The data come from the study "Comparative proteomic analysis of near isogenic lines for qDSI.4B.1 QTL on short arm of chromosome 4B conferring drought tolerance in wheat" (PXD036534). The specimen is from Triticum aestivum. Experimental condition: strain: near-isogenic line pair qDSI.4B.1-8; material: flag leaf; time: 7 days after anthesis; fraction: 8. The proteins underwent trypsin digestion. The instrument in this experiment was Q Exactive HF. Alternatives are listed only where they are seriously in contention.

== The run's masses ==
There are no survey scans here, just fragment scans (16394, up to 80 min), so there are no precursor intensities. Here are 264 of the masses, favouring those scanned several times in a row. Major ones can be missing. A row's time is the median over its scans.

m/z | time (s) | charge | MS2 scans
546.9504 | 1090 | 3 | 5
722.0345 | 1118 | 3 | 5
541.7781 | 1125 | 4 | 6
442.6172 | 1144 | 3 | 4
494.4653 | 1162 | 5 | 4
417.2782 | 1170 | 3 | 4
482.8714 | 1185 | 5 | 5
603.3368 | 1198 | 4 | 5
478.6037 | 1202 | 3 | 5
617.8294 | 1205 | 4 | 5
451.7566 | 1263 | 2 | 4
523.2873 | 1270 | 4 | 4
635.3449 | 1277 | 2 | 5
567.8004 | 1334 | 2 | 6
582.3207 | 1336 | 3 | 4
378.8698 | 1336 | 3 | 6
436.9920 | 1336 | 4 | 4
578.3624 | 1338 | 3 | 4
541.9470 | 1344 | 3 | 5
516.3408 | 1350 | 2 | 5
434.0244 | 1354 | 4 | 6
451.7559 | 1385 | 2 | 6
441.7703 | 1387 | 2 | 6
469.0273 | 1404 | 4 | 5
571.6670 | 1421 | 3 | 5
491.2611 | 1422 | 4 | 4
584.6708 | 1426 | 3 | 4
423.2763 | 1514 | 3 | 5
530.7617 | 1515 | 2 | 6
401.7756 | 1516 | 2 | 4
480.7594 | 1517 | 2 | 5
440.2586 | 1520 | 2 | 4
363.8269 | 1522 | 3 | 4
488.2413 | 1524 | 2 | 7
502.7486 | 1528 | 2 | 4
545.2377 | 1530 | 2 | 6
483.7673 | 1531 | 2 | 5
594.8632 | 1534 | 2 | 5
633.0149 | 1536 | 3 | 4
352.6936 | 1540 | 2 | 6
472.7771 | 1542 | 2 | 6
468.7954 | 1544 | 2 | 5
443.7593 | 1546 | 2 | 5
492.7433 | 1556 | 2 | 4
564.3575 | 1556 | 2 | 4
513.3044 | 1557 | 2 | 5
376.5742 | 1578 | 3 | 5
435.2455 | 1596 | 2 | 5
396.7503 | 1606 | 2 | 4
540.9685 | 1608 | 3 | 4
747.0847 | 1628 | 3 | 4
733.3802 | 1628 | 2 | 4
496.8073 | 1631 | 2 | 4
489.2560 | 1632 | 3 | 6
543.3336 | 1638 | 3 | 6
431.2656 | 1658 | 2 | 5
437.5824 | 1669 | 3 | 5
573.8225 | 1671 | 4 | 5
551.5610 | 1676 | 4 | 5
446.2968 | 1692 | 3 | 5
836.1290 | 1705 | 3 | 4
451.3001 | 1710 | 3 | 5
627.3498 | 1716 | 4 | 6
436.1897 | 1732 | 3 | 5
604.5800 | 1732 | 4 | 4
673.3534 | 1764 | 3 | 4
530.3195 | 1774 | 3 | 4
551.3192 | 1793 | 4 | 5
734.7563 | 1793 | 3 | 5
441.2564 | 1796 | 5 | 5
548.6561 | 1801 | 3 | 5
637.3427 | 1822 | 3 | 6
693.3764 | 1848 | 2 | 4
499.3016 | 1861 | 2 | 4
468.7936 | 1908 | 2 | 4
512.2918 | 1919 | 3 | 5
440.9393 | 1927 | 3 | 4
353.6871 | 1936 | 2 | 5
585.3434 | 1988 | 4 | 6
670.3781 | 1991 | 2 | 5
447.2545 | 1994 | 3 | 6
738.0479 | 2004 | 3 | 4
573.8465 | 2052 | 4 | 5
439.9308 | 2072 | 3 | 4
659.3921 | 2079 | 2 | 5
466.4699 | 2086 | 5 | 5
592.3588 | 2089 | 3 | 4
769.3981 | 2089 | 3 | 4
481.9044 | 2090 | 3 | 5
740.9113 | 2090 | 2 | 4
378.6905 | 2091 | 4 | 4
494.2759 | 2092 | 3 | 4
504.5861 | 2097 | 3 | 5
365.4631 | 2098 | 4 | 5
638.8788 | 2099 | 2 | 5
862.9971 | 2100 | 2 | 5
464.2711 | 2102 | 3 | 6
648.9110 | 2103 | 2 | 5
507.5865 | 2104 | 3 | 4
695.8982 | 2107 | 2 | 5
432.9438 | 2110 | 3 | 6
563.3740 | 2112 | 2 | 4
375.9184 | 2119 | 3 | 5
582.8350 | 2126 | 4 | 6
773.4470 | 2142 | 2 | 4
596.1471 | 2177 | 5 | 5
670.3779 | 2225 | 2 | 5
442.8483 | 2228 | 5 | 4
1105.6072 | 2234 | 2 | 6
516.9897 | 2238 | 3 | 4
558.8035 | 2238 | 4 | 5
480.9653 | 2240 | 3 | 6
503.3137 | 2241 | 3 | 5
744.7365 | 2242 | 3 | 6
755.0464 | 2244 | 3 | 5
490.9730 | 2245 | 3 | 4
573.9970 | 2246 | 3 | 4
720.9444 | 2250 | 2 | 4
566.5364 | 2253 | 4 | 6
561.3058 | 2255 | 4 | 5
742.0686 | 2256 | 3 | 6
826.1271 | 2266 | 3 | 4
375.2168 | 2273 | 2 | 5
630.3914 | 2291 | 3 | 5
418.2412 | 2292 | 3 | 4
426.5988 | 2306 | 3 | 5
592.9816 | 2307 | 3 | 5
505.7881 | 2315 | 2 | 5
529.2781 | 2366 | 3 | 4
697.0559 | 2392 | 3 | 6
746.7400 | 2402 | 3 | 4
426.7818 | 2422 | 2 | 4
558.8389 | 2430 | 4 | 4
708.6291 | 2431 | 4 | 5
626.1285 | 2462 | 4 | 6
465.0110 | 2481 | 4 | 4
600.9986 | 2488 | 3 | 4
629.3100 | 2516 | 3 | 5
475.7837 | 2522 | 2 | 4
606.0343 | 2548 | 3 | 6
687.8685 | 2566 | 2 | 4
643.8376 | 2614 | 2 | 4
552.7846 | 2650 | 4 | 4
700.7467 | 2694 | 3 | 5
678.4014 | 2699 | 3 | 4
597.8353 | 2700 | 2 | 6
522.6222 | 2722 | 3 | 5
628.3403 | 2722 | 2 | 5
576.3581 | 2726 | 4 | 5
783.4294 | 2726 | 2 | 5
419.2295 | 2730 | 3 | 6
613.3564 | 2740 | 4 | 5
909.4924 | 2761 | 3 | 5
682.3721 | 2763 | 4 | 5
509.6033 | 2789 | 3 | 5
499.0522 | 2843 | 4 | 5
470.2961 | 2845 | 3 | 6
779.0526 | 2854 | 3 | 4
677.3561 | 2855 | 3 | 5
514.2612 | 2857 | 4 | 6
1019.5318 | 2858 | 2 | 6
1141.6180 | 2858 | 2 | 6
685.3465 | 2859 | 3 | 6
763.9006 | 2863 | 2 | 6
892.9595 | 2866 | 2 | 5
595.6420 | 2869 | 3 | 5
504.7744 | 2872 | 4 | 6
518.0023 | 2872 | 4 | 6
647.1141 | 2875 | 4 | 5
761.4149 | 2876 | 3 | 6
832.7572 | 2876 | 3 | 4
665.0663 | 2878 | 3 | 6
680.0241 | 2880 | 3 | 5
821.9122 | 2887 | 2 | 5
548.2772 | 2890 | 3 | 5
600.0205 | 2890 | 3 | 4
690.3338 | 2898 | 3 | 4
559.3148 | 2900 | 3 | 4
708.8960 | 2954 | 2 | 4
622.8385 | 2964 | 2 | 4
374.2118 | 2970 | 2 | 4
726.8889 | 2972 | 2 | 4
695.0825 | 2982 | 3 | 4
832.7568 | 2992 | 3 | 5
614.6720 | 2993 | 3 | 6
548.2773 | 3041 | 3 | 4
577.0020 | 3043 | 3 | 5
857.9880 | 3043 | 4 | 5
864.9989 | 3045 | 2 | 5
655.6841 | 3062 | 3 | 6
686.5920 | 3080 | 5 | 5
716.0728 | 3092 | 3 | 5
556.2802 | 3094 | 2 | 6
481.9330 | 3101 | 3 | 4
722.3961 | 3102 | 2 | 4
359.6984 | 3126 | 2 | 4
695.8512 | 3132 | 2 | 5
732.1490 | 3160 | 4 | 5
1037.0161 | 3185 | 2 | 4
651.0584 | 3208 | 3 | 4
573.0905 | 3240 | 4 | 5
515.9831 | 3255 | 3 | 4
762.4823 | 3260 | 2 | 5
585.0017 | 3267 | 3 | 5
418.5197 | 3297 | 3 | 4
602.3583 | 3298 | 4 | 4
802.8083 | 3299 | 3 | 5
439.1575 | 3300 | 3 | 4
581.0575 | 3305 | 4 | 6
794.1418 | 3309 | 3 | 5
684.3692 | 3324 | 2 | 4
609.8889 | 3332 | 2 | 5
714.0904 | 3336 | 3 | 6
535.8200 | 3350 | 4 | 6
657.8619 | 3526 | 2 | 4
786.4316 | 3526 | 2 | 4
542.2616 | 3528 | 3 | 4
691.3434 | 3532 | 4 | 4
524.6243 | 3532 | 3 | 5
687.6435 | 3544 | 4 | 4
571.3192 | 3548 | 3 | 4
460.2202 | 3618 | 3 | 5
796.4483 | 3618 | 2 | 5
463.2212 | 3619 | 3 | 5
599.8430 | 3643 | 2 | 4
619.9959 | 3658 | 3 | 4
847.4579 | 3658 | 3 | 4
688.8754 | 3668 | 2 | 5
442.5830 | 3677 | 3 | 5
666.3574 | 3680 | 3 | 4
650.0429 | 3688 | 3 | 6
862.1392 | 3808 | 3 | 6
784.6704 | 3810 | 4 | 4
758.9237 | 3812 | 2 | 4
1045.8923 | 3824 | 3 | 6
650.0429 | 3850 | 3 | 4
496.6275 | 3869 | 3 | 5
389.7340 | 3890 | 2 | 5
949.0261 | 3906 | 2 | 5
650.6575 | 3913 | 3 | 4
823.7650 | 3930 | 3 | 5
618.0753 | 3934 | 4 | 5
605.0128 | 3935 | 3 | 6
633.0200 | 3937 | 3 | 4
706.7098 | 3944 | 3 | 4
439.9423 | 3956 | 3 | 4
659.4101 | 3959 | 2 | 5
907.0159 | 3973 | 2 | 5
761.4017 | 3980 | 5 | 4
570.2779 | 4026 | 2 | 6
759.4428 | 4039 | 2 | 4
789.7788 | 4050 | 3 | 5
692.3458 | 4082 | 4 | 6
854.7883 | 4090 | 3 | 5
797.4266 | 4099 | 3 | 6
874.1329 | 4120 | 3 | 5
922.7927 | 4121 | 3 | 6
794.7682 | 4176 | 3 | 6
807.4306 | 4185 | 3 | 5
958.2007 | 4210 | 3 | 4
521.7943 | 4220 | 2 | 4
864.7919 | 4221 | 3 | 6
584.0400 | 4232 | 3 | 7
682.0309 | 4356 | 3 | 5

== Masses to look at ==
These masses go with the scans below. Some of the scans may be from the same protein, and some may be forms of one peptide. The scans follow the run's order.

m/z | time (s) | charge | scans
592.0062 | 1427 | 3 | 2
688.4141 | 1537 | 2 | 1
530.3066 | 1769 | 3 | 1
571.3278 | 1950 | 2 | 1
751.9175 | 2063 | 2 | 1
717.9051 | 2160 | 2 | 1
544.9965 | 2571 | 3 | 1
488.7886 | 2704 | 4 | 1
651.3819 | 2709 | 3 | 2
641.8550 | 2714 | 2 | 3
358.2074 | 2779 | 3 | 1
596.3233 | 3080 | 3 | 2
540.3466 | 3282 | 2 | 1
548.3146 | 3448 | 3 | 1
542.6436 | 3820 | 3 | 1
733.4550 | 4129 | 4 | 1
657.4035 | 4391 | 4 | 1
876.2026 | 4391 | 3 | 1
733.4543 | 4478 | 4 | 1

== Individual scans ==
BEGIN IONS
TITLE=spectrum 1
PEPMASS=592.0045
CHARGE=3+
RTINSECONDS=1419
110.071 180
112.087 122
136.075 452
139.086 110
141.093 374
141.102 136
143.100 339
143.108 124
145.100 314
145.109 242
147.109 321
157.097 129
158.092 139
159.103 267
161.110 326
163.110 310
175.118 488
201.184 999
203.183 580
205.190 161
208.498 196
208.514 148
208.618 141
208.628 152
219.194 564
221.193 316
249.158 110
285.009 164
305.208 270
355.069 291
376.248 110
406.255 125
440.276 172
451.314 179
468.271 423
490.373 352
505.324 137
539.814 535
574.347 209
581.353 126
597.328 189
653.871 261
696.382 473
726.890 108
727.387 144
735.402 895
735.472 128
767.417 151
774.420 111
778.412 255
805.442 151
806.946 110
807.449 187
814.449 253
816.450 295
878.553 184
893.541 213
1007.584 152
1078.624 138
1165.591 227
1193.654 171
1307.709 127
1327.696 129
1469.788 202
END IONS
Potential peptides: {"[iTRAQ8plex]-YLDANSAGAK[iTRAQ8plex]R": "almost certain"}
From: NADP-dependent oxidoreductase domain-containing protein (LOC123096141, A0A3B6JEQ8)
Ions assigned:
y8(2+): 539.814
y1: 175.118
b3: 696.382
immonium Y: 136.075
b1: 468.271
cleaved tag: 305.208
y10(2+): 653.871
y6: 893.541
y9(2+): 597.328
a1: 440.276
y9: 1193.654
y7: 1007.584
b4: 767.417
y1-NH3: 158.092
y8: 1078.624
y4: 735.472
b2: 581.353
immonium R-NH3: 112.087

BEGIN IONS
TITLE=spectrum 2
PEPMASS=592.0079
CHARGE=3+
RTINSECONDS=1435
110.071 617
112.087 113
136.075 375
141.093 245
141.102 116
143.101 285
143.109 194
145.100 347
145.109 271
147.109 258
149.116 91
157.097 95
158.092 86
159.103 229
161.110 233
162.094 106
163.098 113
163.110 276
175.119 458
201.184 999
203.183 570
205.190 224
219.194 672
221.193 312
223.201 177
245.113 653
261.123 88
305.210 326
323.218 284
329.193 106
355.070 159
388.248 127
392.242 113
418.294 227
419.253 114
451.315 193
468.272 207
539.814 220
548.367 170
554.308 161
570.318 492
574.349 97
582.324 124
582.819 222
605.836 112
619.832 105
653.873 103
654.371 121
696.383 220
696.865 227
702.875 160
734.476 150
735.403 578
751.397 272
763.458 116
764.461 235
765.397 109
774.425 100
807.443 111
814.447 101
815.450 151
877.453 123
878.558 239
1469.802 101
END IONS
The same precursor as scan 1 and at about the same time. The peaks in common include that scan's b1, b3, y1, y8(2+) and y10(2+).
Potential peptides: {"[iTRAQ8plex]-YLDANSAGAK[iTRAQ8plex]R": "more likely than not"}
From: NADP-dependent oxidoreductase domain-containing protein (LOC123096141, A0A3B6JEQ8), if the peptide is right
Ions assigned:
y1: 175.119
immonium Y: 136.075
cleaved tag: 305.210
b3: 696.383
y8(2+): 539.814
b1: 468.272
y10(2+) 13C: 654.371
immonium R-NH3: 112.087
y10(2+): 653.873
y1-NH3: 158.092

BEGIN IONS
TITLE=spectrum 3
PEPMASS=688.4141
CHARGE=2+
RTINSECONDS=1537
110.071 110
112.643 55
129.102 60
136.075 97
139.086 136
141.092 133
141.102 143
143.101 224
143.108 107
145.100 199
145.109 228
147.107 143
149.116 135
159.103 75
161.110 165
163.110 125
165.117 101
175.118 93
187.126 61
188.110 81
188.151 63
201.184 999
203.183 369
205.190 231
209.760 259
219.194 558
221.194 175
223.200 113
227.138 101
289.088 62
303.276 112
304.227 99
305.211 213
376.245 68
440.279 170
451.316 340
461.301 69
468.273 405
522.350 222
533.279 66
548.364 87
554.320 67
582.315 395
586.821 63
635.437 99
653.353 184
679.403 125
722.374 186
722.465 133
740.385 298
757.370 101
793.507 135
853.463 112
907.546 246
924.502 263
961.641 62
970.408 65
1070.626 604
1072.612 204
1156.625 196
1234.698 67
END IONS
Potential peptides: {"[iTRAQ8plex]-YNASLAK[iTRAQ8plex] isolated at M+1": "almost certain"}
From: NADP-dependent oxidoreductase domain-containing protein (LOC123096141, A0A3B6JEQ8)
Ions assigned:
b1: 468.273
b2: 582.315
y1: 451.316
b4: 740.385
b6: 924.502
y6: 907.546
y2: 522.350
cleaved tag: 305.211
b4-H2O: 722.374
b3: 653.353
a1: 440.279
y5: 793.507
y4: 722.465
precursor-NH3(2+): 679.403
b5: 853.463
y3: 635.437
immonium Y: 136.075
a2: 554.320

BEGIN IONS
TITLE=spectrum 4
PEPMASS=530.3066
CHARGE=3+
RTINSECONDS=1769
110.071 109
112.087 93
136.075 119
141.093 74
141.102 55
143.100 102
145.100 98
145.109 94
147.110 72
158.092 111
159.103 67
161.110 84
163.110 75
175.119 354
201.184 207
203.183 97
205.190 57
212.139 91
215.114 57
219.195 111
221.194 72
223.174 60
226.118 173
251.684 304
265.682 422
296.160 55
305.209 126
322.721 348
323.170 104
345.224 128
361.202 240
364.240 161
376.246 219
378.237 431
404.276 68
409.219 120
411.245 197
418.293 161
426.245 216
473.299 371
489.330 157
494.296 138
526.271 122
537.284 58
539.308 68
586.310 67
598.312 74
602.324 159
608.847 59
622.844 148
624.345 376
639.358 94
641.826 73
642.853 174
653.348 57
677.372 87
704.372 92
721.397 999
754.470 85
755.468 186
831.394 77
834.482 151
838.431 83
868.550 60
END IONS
Potential peptides: {"[iTRAQ8plex]-LAIRNDQELGR": "almost certain"}
From: Histone H2A.2.1 (P02276)
Ions assigned:
y1: 175.119
b1: 418.293
y5: 602.324
b2: 489.330
b8(2+): 622.844
b6(2+): 494.296
y3: 345.224
cleaved tag: 305.209
y1-NH3: 158.092
immonium R-NH3: 112.087
y7: 831.394
y10(2+): 586.310
y2-NH3: 215.114

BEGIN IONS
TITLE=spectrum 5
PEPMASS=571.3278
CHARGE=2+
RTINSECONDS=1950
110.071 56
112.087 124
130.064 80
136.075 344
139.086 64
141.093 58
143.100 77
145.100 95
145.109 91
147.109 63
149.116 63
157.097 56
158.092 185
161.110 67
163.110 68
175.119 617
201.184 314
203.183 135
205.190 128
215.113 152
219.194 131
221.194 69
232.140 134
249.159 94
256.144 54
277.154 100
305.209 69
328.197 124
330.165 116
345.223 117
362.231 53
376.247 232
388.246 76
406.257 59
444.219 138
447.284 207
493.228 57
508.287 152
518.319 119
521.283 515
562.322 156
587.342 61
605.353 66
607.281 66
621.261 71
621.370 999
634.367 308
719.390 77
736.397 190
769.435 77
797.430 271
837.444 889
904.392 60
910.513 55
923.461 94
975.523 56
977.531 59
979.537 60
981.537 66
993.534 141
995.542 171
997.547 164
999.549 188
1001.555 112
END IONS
Potential peptides: {"[iTRAQ8plex]-TDLYIGR": "almost certain"}
From: NADP-dependent oxidoreductase domain-containing protein (LOC123096141, A0A3B6JEQ8)
Ions assigned:
y5: 621.370
y1: 175.119
b2: 521.283
immonium Y: 136.075
b3: 634.367
b4: 797.430
y6: 736.397
y1-NH3: 158.092
precursor-H2O(2+): 562.322
y4: 508.287
y2-NH3: 215.113
y2: 232.140
immonium R-NH3: 112.087
y3-NH3: 328.197
y3: 345.223
internal-LY: 277.154
internal-LY-CO: 249.159
a4: 769.435
b1: 406.257
b5: 910.513

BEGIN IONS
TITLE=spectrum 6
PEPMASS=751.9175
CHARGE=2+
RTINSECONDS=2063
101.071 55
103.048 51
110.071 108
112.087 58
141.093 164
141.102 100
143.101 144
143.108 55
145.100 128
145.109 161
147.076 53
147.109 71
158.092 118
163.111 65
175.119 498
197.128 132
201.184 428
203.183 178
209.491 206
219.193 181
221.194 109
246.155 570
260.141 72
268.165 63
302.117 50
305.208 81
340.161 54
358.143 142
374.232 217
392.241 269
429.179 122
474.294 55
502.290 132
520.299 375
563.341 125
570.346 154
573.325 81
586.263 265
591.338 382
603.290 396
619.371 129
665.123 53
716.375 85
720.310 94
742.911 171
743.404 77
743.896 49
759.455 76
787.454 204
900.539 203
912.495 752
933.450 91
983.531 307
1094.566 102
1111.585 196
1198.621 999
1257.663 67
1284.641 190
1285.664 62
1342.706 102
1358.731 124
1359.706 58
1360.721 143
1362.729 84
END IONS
Potential peptides: {"[iTRAQ8plex]-SQAPVIPMEAR": "almost certain"}
From: Uncharacterized protein (A0A3B5ZZL8)
Ions assigned:
y8: 912.495
y2: 246.155
y1: 175.119
y5: 603.290
b3: 591.338
b2: 520.299
y9: 983.531
b1: 392.241
y5-NH3: 586.263
b5: 787.454
b6: 900.539
y10: 1111.585
precursor-H2O(2+): 742.911
internal-PME: 358.143
b2-H2O: 502.290
internal-PV: 197.128
a3: 563.341
internal-PMEA: 429.179
y1-NH3: 158.092
y10-NH3: 1094.566
y6: 716.375
b3-H2O: 573.325
precursor-NH3(2+): 743.404
b9: 1257.663
internal-APV: 268.165
immonium R-NH3: 112.087
immonium Q: 101.071

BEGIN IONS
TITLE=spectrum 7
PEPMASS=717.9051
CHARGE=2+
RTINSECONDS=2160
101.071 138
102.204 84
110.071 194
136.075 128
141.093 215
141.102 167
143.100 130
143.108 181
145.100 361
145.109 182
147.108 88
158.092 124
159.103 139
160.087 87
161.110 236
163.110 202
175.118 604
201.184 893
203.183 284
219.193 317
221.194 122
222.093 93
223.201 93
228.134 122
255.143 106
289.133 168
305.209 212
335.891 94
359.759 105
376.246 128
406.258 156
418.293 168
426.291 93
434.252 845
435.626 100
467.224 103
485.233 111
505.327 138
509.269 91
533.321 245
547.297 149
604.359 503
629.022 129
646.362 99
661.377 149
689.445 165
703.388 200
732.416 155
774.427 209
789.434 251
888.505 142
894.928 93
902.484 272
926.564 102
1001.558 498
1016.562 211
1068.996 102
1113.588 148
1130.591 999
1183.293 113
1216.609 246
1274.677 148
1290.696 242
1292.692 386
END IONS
Potential peptides: {"[iTRAQ8plex]-EVQAGVQIMR": "almost certain"}
From: DUF1421 domain-containing protein (CFC21_034175, A0A9R1F340)
Ions assigned:
b1: 434.252
y1: 175.118
y9: 1001.558
y8: 902.484
b5: 789.434
b2: 533.321
cleaved tag: 305.209
b7: 1016.562
y7: 774.427
y6: 703.388
y2-NH3: 289.133
a1: 406.258
b4: 732.416
b3: 661.377
y4: 547.297
b6: 888.505
a2: 505.327
immonium Q: 101.071
y1-NH3: 158.092
internal-AGV: 228.134
y5: 646.362

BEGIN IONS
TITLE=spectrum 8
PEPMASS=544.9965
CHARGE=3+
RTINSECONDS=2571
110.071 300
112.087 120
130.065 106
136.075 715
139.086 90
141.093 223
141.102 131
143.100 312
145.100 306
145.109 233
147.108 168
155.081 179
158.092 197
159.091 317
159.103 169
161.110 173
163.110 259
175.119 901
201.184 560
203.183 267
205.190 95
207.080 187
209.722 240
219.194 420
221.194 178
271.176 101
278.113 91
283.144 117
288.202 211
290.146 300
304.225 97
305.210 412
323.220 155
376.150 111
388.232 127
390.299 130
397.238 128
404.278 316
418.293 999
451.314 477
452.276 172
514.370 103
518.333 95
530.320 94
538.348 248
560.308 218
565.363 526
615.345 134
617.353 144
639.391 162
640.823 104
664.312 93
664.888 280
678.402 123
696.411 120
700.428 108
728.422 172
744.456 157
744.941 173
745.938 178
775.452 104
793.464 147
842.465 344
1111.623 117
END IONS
Potential peptides: {"[iTRAQ8plex]-VTPMRTEIIIR": "almost certain"}
From: 30S ribosomal protein S3, chloroplastic (CAMPLR22A2D_LOCUS1617, A0A9R1EQT8)
Ions assigned:
y1: 175.119
cleaved tag: 305.210
b1: 404.278
b9-NH3(2+): 664.888
b7(2+): 560.308
y2: 288.202
y1-NH3: 158.092
y6: 744.456
y10(2+): 615.345
immonium R-NH3: 112.087
y9-NH3: 1111.623
y4: 514.370
y2-NH3: 271.176
Likely also present: [iTRAQ8plex]-IFYNPGTSK[iTRAQ8plex] (3+, m/z 545.65): y1 451.314, y2 538.348, b2 565.363, y3 639.391, b3 728.422, y5 793.464, b4 842.465

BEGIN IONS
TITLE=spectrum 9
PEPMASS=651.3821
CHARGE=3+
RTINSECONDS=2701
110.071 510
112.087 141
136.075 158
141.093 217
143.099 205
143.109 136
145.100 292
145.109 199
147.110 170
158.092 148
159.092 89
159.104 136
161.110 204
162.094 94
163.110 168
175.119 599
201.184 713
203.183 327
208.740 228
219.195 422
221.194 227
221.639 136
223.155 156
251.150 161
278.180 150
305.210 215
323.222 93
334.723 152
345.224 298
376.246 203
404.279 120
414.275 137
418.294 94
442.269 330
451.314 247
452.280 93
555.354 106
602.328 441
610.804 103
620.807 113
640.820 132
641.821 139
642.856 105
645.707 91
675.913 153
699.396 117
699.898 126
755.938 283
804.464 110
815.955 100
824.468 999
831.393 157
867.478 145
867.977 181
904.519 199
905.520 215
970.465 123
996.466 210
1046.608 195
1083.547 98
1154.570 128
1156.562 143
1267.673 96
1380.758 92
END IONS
Relative to scan 4, the neutral mass is about 363.23 Da heavier. Recurring here: that scan's y1, y3, y5 and y7. Moved by the same mass, divided by the ion's charge: scan 4's b6(2+) to 675.913 (b9(2+) here), b8(2+) to 804.464 (b11(2+) here).
Potential peptides: {"[iTRAQ8plex]-HLLLAIRNDQELGR": "almost certain"}
From: Histone H2A.2.1 (P02276)
Ions assigned:
y1: 175.119
immonium H: 110.071
y5: 602.328
b1: 442.269
y3: 345.224
y13(2+): 755.938
cleaved tag: 305.210
y7: 831.393
b9(2+): 675.913
b3(2+): 334.723
b2(2+): 278.180
y1-NH3: 158.092
immonium R-NH3: 112.087
a1: 414.275
b1(2+): 221.639
y12(2+) 13C: 699.898
y8-NH3: 970.465
y12(2+): 699.396
b11(2+): 804.464
b2: 555.354
y11(2+): 642.856
y9-NH3: 1083.547
y11-NH3: 1267.673
y12-NH3: 1380.758
precursor-NH3(3+): 645.707

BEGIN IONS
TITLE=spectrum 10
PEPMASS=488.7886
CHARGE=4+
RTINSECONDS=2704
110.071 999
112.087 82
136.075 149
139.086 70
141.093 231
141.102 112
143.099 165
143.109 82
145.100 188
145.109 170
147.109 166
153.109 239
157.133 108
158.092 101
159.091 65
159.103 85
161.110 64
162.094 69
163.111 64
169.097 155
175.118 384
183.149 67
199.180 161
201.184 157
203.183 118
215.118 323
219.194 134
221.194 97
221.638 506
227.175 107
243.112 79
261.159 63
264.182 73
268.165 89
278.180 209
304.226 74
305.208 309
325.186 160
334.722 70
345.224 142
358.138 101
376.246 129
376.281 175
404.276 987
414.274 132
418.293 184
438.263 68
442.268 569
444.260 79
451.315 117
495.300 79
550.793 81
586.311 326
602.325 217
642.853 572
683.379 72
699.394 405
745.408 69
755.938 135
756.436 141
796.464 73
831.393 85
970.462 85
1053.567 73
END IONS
The same neutral mass as scan 9, at another charge and at about the same time. Shared peaks include that scan's b3(2+), y1, y3, y5, y7, y11(2+), y12(2+) and y13(2+).
Potential peptides: {"[iTRAQ8plex]-HLLLAIRNDQELGR": "almost certain"}
From: Histone H2A.2.1 (P02276)
Ions assigned:
immonium H: 110.071
y11(2+): 642.853
b1: 442.268
b1(2+): 221.638
y12(2+): 699.394
y1: 175.118
y10(2+): 586.311
y5: 602.325
b2(2+): 278.180
internal-LL-CO: 199.180
y3: 345.224
y13(2+) 13C: 756.436
y13(2+): 755.938
a1: 414.274
internal-LL: 227.175
y1-NH3: 158.092
y8-NH3: 970.462
y7: 831.393
immonium R-NH3: 112.087
y9(2+): 550.793
b3(2+): 334.722

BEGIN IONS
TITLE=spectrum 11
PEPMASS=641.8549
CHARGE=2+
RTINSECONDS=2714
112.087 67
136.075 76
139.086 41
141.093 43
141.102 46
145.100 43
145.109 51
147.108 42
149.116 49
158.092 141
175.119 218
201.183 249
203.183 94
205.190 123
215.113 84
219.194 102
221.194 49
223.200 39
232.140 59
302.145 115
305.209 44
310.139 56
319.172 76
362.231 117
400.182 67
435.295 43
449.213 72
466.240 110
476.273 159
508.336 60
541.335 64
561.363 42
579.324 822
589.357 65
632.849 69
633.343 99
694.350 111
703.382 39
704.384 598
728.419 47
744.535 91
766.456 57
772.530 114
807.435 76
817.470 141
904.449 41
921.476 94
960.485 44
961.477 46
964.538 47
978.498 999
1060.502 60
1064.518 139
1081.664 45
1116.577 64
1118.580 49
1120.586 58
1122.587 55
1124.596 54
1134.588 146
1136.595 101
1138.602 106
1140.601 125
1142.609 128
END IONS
Potential peptides: {"[iTRAQ8plex]-GNLDIFSGR": "almost certain"}
From: PLAT domain-containing protein (CFC21_017779, A0A9R1J374)
Ions assigned:
y5: 579.324
b4: 704.384
y1: 175.119
b2: 476.273
b5: 817.470
y1-NH3: 158.092
b1: 362.231
y3-NH3: 302.145
y6: 694.350
y4: 466.240
precursor-NH3(2+): 633.343
y8: 921.476
y2-NH3: 215.113
y7: 807.435
y3: 319.172
y4-NH3: 449.213
precursor-H2O(2+): 632.849
immonium R-NH3: 112.087
b3: 589.357
y2: 232.140
b6: 964.538
cleaved tag: 305.209
a3: 561.363
y8-NH3: 904.449

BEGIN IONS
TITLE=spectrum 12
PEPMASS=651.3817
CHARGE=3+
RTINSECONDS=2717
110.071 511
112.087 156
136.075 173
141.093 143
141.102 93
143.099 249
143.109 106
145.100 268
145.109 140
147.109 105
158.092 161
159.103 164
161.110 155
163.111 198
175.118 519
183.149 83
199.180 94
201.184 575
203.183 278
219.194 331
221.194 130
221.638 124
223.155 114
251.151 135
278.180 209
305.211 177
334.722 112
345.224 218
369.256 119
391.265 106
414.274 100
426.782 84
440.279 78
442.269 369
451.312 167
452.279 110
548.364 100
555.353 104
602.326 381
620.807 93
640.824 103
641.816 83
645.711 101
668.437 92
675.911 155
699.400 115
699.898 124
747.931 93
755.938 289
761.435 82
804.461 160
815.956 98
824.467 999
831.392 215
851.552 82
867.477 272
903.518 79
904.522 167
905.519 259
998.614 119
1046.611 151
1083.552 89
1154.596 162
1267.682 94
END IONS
The same precursor as scan 9 and at about the same time. The peaks in common include scan 9's b9(2+), b11(2+), y1, y3, y5, y7, y12(2+) and y13(2+).
Potential peptides: {"[iTRAQ8plex]-HLLLAIRNDQELGR": "almost certain"}
From: Histone H2A.2.1 (P02276)
Ions assigned:
y1: 175.118
immonium H: 110.071
y5: 602.326
b1: 442.269
y13(2+): 755.938
y3: 345.224
y7: 831.392
b2(2+): 278.180
cleaved tag: 305.211
y10-NH3: 1154.596
y1-NH3: 158.092
b11(2+): 804.461
immonium R-NH3: 112.087
b9(2+): 675.911
y12(2+) 13C: 699.898
b1(2+): 221.638
y12(2+): 699.400
b3(2+): 334.722
b4(2+): 391.265
b2: 555.353
precursor-NH3(3+): 645.711
a1: 414.274
y11-NH3: 1267.682
b3: 668.437
y9-NH3: 1083.552
b5(2+): 426.782

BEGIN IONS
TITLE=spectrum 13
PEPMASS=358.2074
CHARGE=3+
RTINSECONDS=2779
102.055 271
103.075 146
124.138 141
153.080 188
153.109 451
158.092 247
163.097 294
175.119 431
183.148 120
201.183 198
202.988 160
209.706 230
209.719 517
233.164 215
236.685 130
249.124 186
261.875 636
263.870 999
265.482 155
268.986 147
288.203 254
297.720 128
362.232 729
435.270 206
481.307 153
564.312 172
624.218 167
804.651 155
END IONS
Potential peptides: none found

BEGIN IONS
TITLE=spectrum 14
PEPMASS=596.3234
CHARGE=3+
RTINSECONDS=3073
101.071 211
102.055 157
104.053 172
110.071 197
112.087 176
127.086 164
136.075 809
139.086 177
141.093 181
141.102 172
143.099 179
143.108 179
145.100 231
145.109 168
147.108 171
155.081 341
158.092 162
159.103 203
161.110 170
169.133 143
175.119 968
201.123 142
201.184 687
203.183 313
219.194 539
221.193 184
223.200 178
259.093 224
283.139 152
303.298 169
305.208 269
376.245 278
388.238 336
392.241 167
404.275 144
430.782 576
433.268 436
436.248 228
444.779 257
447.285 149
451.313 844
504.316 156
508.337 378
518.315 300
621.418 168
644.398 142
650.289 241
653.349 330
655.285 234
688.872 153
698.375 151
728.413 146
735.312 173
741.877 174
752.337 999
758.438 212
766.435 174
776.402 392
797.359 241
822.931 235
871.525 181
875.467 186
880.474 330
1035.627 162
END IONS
Potential peptides: {"[iTRAQ8plex]-SRLNLFPGYMER": "almost certain"}
From: NADP-dependent oxidoreductase domain-containing protein (LOC123096141, A0A3B6JEQ8)
Ions assigned:
y6: 752.337
y1: 175.119
immonium Y: 136.075
b4(2+): 388.238
b6(2+): 518.315
b5(2+): 444.779
y5: 655.285
b4-NH3: 758.438
b5-NH3: 871.525
immonium R-NH3: 112.087
y6-NH3: 735.312
immonium M: 104.053
b1: 392.241
y1-NH3: 158.092
b6: 1035.627
immonium E: 102.055
b3-NH3: 644.398

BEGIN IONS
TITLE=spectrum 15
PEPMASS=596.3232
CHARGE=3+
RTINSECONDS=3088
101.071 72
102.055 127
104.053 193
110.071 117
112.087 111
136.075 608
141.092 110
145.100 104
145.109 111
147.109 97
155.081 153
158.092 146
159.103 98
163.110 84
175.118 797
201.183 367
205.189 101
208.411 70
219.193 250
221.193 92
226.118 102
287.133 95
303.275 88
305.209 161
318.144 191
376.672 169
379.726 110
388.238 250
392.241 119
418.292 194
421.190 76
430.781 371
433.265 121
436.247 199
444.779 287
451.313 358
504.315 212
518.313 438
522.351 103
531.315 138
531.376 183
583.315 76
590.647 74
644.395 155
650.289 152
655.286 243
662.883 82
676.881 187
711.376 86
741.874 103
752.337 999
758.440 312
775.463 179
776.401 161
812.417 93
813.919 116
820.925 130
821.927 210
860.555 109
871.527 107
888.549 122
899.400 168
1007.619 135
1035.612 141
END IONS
The same precursor as scan 14 and at about the same time. Shared peaks include that scan's b1, b4(2+), b5(2+), b6, b6(2+), y1, y5 and y6.
Potential peptides: {"[iTRAQ8plex]-SRLNLFPGYMER": "almost certain"}
From: NADP-dependent oxidoreductase domain-containing protein (LOC123096141, A0A3B6JEQ8)
Ions assigned:
y6: 752.337
y1: 175.118
immonium Y: 136.075
b6(2+): 518.313
b4-NH3: 758.440
b5(2+): 444.779
b4(2+): 388.238
y5: 655.286
immonium M: 104.053
internal-PGY: 318.144
b9(2+): 676.881
b4: 775.463
y6(2+): 376.672
y7: 899.400
cleaved tag: 305.209
b3-NH3: 644.395
internal-PG: 155.081
y1-NH3: 158.092
b6: 1035.612
b2-NH3: 531.315
a6: 1007.619
immonium E: 102.055
b5: 888.549
b1: 392.241
immonium R-NH3: 112.087
b4-NH3(2+): 379.726
a5: 860.555
b5-NH3: 871.527
y2-NH3: 287.133
precursor-NH3(3+): 590.647

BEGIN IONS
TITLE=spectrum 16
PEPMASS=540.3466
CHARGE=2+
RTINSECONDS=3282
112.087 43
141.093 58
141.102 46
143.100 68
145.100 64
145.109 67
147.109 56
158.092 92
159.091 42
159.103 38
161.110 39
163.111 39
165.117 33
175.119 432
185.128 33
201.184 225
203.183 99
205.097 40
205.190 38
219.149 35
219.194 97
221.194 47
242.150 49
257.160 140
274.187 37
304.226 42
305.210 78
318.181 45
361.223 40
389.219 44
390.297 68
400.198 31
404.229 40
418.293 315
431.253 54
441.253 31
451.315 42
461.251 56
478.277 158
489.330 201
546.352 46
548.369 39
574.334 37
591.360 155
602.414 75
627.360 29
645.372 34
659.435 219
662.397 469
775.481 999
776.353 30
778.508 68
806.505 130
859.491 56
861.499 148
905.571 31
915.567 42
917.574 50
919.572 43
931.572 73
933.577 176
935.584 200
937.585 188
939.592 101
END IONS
Potential peptides: {"[iTRAQ8plex]-LALGFVR": "almost certain"}
From: NADP-dependent oxidoreductase domain-containing protein (LOC123096141, A0A3B6JEQ8)
Ions assigned:
y6: 662.397
y1: 175.119
b1: 418.293
b4: 659.435
b2: 489.330
y4: 478.277
y5: 591.360
y2-NH3: 257.160
b5: 806.505
y1-NH3: 158.092
cleaved tag: 305.210
b3: 602.414
a5: 778.508
a1: 390.297
y4-NH3: 461.251
internal-ALG: 242.150
internal-LGF: 318.181
internal-ALGF: 389.219
immonium R-NH3: 112.087
internal-GF: 205.097
y3-NH3: 404.229
y5-NH3: 574.334
y2: 274.187
y6-NH3: 645.372
internal-AL: 185.128
b6: 905.571

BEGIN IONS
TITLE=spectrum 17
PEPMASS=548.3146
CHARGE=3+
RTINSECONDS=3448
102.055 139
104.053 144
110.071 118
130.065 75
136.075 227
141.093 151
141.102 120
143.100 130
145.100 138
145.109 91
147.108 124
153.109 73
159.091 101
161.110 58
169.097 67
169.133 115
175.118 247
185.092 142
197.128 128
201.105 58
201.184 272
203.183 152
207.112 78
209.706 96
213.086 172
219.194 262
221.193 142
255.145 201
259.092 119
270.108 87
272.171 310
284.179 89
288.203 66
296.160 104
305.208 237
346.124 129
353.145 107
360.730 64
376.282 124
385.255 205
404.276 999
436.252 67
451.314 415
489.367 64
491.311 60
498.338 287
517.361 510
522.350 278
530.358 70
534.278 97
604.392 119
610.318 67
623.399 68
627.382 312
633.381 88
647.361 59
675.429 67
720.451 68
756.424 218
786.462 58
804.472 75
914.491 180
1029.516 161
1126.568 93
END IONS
Potential peptides: {"[iTRAQ8plex]-VLPDGTEEILPR": "almost certain"}
From: Glutaredoxin-like protein (CFC21_089476, A0A9R1IL23)
Ions assigned:
b1: 404.276
b2: 517.361
y5: 627.382
y2: 272.171
y4: 498.338
y1: 175.118
y6: 756.424
y3: 385.255
y2-NH3: 255.145
y8: 914.491
y9: 1029.516
immonium E: 102.055
a1: 376.282
y10: 1126.568
internal-PDG: 270.108
a2: 489.367
b5: 786.462

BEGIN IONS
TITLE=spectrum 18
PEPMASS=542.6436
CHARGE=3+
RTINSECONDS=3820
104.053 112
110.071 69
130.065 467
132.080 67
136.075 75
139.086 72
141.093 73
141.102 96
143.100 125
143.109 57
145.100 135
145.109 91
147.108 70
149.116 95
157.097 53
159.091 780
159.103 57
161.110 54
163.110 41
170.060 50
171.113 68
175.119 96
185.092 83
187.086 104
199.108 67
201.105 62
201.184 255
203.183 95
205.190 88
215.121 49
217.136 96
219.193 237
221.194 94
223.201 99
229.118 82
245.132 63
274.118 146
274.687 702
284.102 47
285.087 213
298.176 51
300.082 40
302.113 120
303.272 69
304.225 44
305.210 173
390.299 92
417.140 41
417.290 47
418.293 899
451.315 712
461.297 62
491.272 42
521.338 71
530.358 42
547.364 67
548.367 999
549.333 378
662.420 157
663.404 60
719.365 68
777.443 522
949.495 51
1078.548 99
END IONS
Potential peptides: {"[iTRAQ8plex]-IMLDWDPK[iTRAQ8plex]": "almost certain"}
From: 30S ribosomal protein S3, chloroplastic (CAMPLR22A2D_LOCUS1617, A0A9R1EQT8)
Ions assigned:
y2: 548.367
b1: 418.293
immonium W: 159.091
y1: 451.315
y2(2+): 274.687
b4: 777.443
b2: 549.333
cleaved tag: 305.210
b3: 662.420
internal-DW-CO: 274.118
internal-DW: 302.113
immonium M: 104.053
b6: 1078.548
internal-ML-CO: 217.136
a1: 390.299
internal-LD: 229.118
a2: 521.338
internal-ML: 245.132
y2-H2O: 530.358
internal-DWD: 417.140

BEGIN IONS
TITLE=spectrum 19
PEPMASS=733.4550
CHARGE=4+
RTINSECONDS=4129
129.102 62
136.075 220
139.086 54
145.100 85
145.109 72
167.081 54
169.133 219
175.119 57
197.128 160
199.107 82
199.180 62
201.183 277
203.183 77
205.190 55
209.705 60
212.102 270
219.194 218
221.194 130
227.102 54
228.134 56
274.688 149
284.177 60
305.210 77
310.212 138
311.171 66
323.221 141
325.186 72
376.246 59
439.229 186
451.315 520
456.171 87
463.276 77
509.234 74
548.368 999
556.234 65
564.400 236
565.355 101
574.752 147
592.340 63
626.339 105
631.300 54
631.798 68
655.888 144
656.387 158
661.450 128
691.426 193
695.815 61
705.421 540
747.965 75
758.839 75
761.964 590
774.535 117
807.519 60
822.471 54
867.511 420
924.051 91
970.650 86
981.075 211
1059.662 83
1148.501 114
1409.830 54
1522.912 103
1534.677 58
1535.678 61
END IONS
Potential peptides: {"[iTRAQ8plex]-LLSGVTIAHGGVIPNINPVLLPK[iTRAQ8plex]": "almost certain"}
From: Histone H2A.2.1 (P02276)
Ions assigned:
y2: 548.368
b13(2+): 761.964
b12(2+): 705.421
y1: 451.315
b15(2+): 867.511
internal-PN: 212.102
internal-PV-CO: 169.133
b17(2+): 981.075
internal-PNIN: 439.229
internal-PV: 197.128
b11(2+) 13C: 656.387
y2(2+): 274.688
b11(2+): 655.888
internal-VIP: 310.212
y3: 661.450
y4: 774.535
b13: 1522.912
b16(2+): 924.051
y6: 970.650
b8: 1059.662
cleaved tag: 305.210
internal-IPN: 325.186
internal-NPV: 311.171
internal-NI: 228.134
b12: 1409.830

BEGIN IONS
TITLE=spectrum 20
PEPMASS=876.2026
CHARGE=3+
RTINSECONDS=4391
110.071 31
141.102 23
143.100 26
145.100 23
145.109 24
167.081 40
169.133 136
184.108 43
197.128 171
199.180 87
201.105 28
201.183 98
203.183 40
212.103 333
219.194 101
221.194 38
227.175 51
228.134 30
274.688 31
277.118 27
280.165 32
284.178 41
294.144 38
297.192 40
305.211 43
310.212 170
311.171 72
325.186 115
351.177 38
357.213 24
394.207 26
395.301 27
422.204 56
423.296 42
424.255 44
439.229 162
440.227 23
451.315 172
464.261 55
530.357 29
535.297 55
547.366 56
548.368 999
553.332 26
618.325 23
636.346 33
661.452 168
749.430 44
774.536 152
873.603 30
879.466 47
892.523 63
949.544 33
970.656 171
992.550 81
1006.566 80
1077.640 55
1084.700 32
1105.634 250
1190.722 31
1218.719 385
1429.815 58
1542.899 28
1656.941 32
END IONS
Relative to scan 19, the neutral mass is about 304.20 Da lighter. Recurring here: that scan's y1, y2, y2(2+), y3, y4 and y6. Shifted by that mass: that scan's b12 to 1105.634, b13 to 1218.719.
Potential peptides: {"LLSGVTIAHGGVIPNINPVLLPK[iTRAQ8plex]": "almost certain"}
From: Histone H2A.2.1 (P02276)
Ions assigned:
y2: 548.368
b13: 1218.719
internal-PN: 212.103
b12: 1105.634
y1: 451.315
y6: 970.656
internal-PV: 197.128
internal-VIP: 310.212
y3: 661.452
internal-PNIN: 439.229
y4: 774.536
internal-PV-CO: 169.133
internal-IPN: 325.186
a2: 199.180
b11: 1006.566
internal-NPV: 311.171
b9: 892.523
b15: 1429.815
a12: 1077.640
b2: 227.175
internal-VIPN: 424.255
internal-PN-CO: 184.108
cleaved tag: 305.211
internal-PVLL: 423.296
internal-HGGV: 351.177
b10: 949.544
b17: 1656.941
y7: 1084.700
immonium H: 110.071
y2(2+): 274.688
a13: 1190.722
internal-NI: 228.134
y5: 873.603
y2-H2O: 530.357
b16: 1542.899
internal-LSGV: 357.213

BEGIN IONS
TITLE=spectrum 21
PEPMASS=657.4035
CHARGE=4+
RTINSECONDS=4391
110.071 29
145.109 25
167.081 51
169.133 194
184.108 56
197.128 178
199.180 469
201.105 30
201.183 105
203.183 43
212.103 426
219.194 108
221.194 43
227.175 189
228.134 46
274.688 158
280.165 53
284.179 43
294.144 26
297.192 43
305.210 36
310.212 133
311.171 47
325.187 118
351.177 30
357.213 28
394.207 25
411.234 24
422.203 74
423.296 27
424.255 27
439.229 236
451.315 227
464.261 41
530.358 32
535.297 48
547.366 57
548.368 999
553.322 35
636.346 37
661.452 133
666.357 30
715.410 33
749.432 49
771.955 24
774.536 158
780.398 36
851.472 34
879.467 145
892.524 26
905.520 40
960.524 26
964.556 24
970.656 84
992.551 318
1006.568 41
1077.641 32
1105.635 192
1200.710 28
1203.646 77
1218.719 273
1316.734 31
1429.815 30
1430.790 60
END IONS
The same neutral mass as scan 20, in a different charge state and at about the same time. Shared peaks include that scan's b13, b15, y1, y2, y2(2+), y3, y4 and y6.
Potential peptides: {"LLSGVTIAHGGVIPNINPVLLPK[iTRAQ8plex]": "almost certain"}
From: Histone H2A.2.1 (P02276)
Ions assigned:
y2: 548.368
a2: 199.180
internal-PN: 212.103
b13: 1218.719
internal-PNIN: 439.229
y1: 451.315
internal-PV-CO: 169.133
b12: 1105.635
b2: 227.175
internal-PV: 197.128
y4: 774.536
y2(2+): 274.688
internal-VIP: 310.212
y3: 661.452
internal-IPN: 325.187
y6: 970.656
internal-PN-CO: 184.108
internal-NPV: 311.171
internal-NI: 228.134
b11: 1006.568
cleaved tag: 305.210
b12(2+): 553.322
b15(2+): 715.410
a12: 1077.641
y2-H2O: 530.358
b15: 1429.815
internal-HGGV: 351.177
immonium H: 110.071
internal-LSGV: 357.213
y21(2+): 1200.710
internal-PVLL: 423.296
internal-VIPN: 424.255
b9: 892.524
b16(2+): 771.955

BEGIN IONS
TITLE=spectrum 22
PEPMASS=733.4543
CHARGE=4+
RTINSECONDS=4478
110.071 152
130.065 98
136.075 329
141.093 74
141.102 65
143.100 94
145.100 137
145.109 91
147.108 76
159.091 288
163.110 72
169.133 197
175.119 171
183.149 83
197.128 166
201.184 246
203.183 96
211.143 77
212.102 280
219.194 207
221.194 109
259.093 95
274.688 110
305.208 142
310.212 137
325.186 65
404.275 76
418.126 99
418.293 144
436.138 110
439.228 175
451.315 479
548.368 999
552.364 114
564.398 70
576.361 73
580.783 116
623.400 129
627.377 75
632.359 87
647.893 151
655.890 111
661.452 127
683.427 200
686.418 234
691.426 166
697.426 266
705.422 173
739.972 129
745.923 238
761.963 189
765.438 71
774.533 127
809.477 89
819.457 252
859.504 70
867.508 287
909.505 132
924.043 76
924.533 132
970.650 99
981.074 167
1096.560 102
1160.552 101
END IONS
Same precursor as scan 19, but 6 min later. Shared peaks include scan 19's b16(2+), b17(2+), y1, y2, y2(2+), y3, y4 and y6.
Potential peptides: {"[iTRAQ8plex]-LLSGVTIAHGGVIPNINPVLLPK[iTRAQ8plex]": "almost certain"}
From: Histone H2A.2.1 (P02276)
Ions assigned:
y2: 548.368
y1: 451.315
b15(2+): 867.508
b13(2+): 761.963
internal-PNIN: 439.228
b12(2+): 705.422
b17(2+): 981.074
immonium H: 110.071
y9-NH3(2+): 647.893
b1: 418.293
cleaved tag: 305.208
internal-VIP: 310.212
y4: 774.533
y3: 661.452
b11(2+): 655.890
y2(2+): 274.688
y6: 970.650
b16(2+): 924.043
b10(2+): 627.377
internal-IPN: 325.186

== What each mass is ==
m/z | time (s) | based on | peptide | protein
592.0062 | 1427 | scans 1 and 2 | [iTRAQ8plex]-YLDANSAGAK[iTRAQ8plex]R | NADP-dependent oxidoreductase domain-containing protein (A0A3B6JEQ8)
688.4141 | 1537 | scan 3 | [iTRAQ8plex]-YNASLAK[iTRAQ8plex] isolated at M+1 | NADP-dependent oxidoreductase domain-containing protein (A0A3B6JEQ8)
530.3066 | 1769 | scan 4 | [iTRAQ8plex]-LAIRNDQELGR | Histone H2A.2.1 (P02276)
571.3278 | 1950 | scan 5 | [iTRAQ8plex]-TDLYIGR | NADP-dependent oxidoreductase domain-containing protein (A0A3B6JEQ8)
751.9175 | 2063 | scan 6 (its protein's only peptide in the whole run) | [iTRAQ8plex]-SQAPVIPMEAR | Uncharacterized protein (A0A3B5ZZL8) (rests on one peptide)
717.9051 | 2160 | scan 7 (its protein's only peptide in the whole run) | [iTRAQ8plex]-EVQAGVQIMR | DUF1421 domain-containing protein (A0A9R1F340) (rests on one peptide)
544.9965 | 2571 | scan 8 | [iTRAQ8plex]-VTPMRTEIIIR | 30S ribosomal protein S3, chloroplastic (A0A9R1EQT8)
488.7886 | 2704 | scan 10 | [iTRAQ8plex]-HLLLAIRNDQELGR | Histone H2A.2.1 (P02276)
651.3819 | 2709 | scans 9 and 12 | [iTRAQ8plex]-HLLLAIRNDQELGR | Histone H2A.2.1 (P02276)
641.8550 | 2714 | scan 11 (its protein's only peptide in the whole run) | [iTRAQ8plex]-GNLDIFSGR | PLAT domain-containing protein (A0A9R1J374) (rests on one peptide)
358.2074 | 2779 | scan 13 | unlabelled | -
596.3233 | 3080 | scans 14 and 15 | [iTRAQ8plex]-SRLNLFPGYMER | NADP-dependent oxidoreductase domain-containing protein (A0A3B6JEQ8)
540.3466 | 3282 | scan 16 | [iTRAQ8plex]-LALGFVR | NADP-dependent oxidoreductase domain-containing protein (A0A3B6JEQ8)
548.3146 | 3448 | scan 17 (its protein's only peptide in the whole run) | [iTRAQ8plex]-VLPDGTEEILPR | Glutaredoxin-like protein (A0A9R1IL23) (rests on one peptide)
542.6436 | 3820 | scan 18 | [iTRAQ8plex]-IMLDWDPK[iTRAQ8plex] | 30S ribosomal protein S3, chloroplastic (A0A9R1EQT8)
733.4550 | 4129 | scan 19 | [iTRAQ8plex]-LLSGVTIAHGGVIPNINPVLLPK[iTRAQ8plex] | Histone H2A.2.1 (P02276)
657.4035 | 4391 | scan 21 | LLSGVTIAHGGVIPNINPVLLPK[iTRAQ8plex] | Histone H2A.2.1 (P02276)
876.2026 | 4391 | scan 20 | LLSGVTIAHGGVIPNINPVLLPK[iTRAQ8plex] | Histone H2A.2.1 (P02276)
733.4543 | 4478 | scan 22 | [iTRAQ8plex]-LLSGVTIAHGGVIPNINPVLLPK[iTRAQ8plex] | Histone H2A.2.1 (P02276)

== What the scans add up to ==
- Scans 1, 3, 5, 14, 15 and 16: 5 peptides of NADP-dependent oxidoreductase domain-containing protein (LOC123096141, A0A3B6JEQ8). These scans cover residues 113-119, 297-326 and 346-352 of its 405 residues. Scan 2 may belong here too.
- Scans 4, 9, 10, 12, 19, 20, 21 and 22: 3 peptides of Histone H2A.2.1 (P02276). These scans cover residues 89-125 of its 151 residues.
- Scans 8 and 18: 2 peptides of 30S ribosomal protein S3, chloroplastic (CAMPLR22A2D_LOCUS1617, A0A9R1EQT8). These scans cover residues 41-51 and 188-195 of its 230 residues.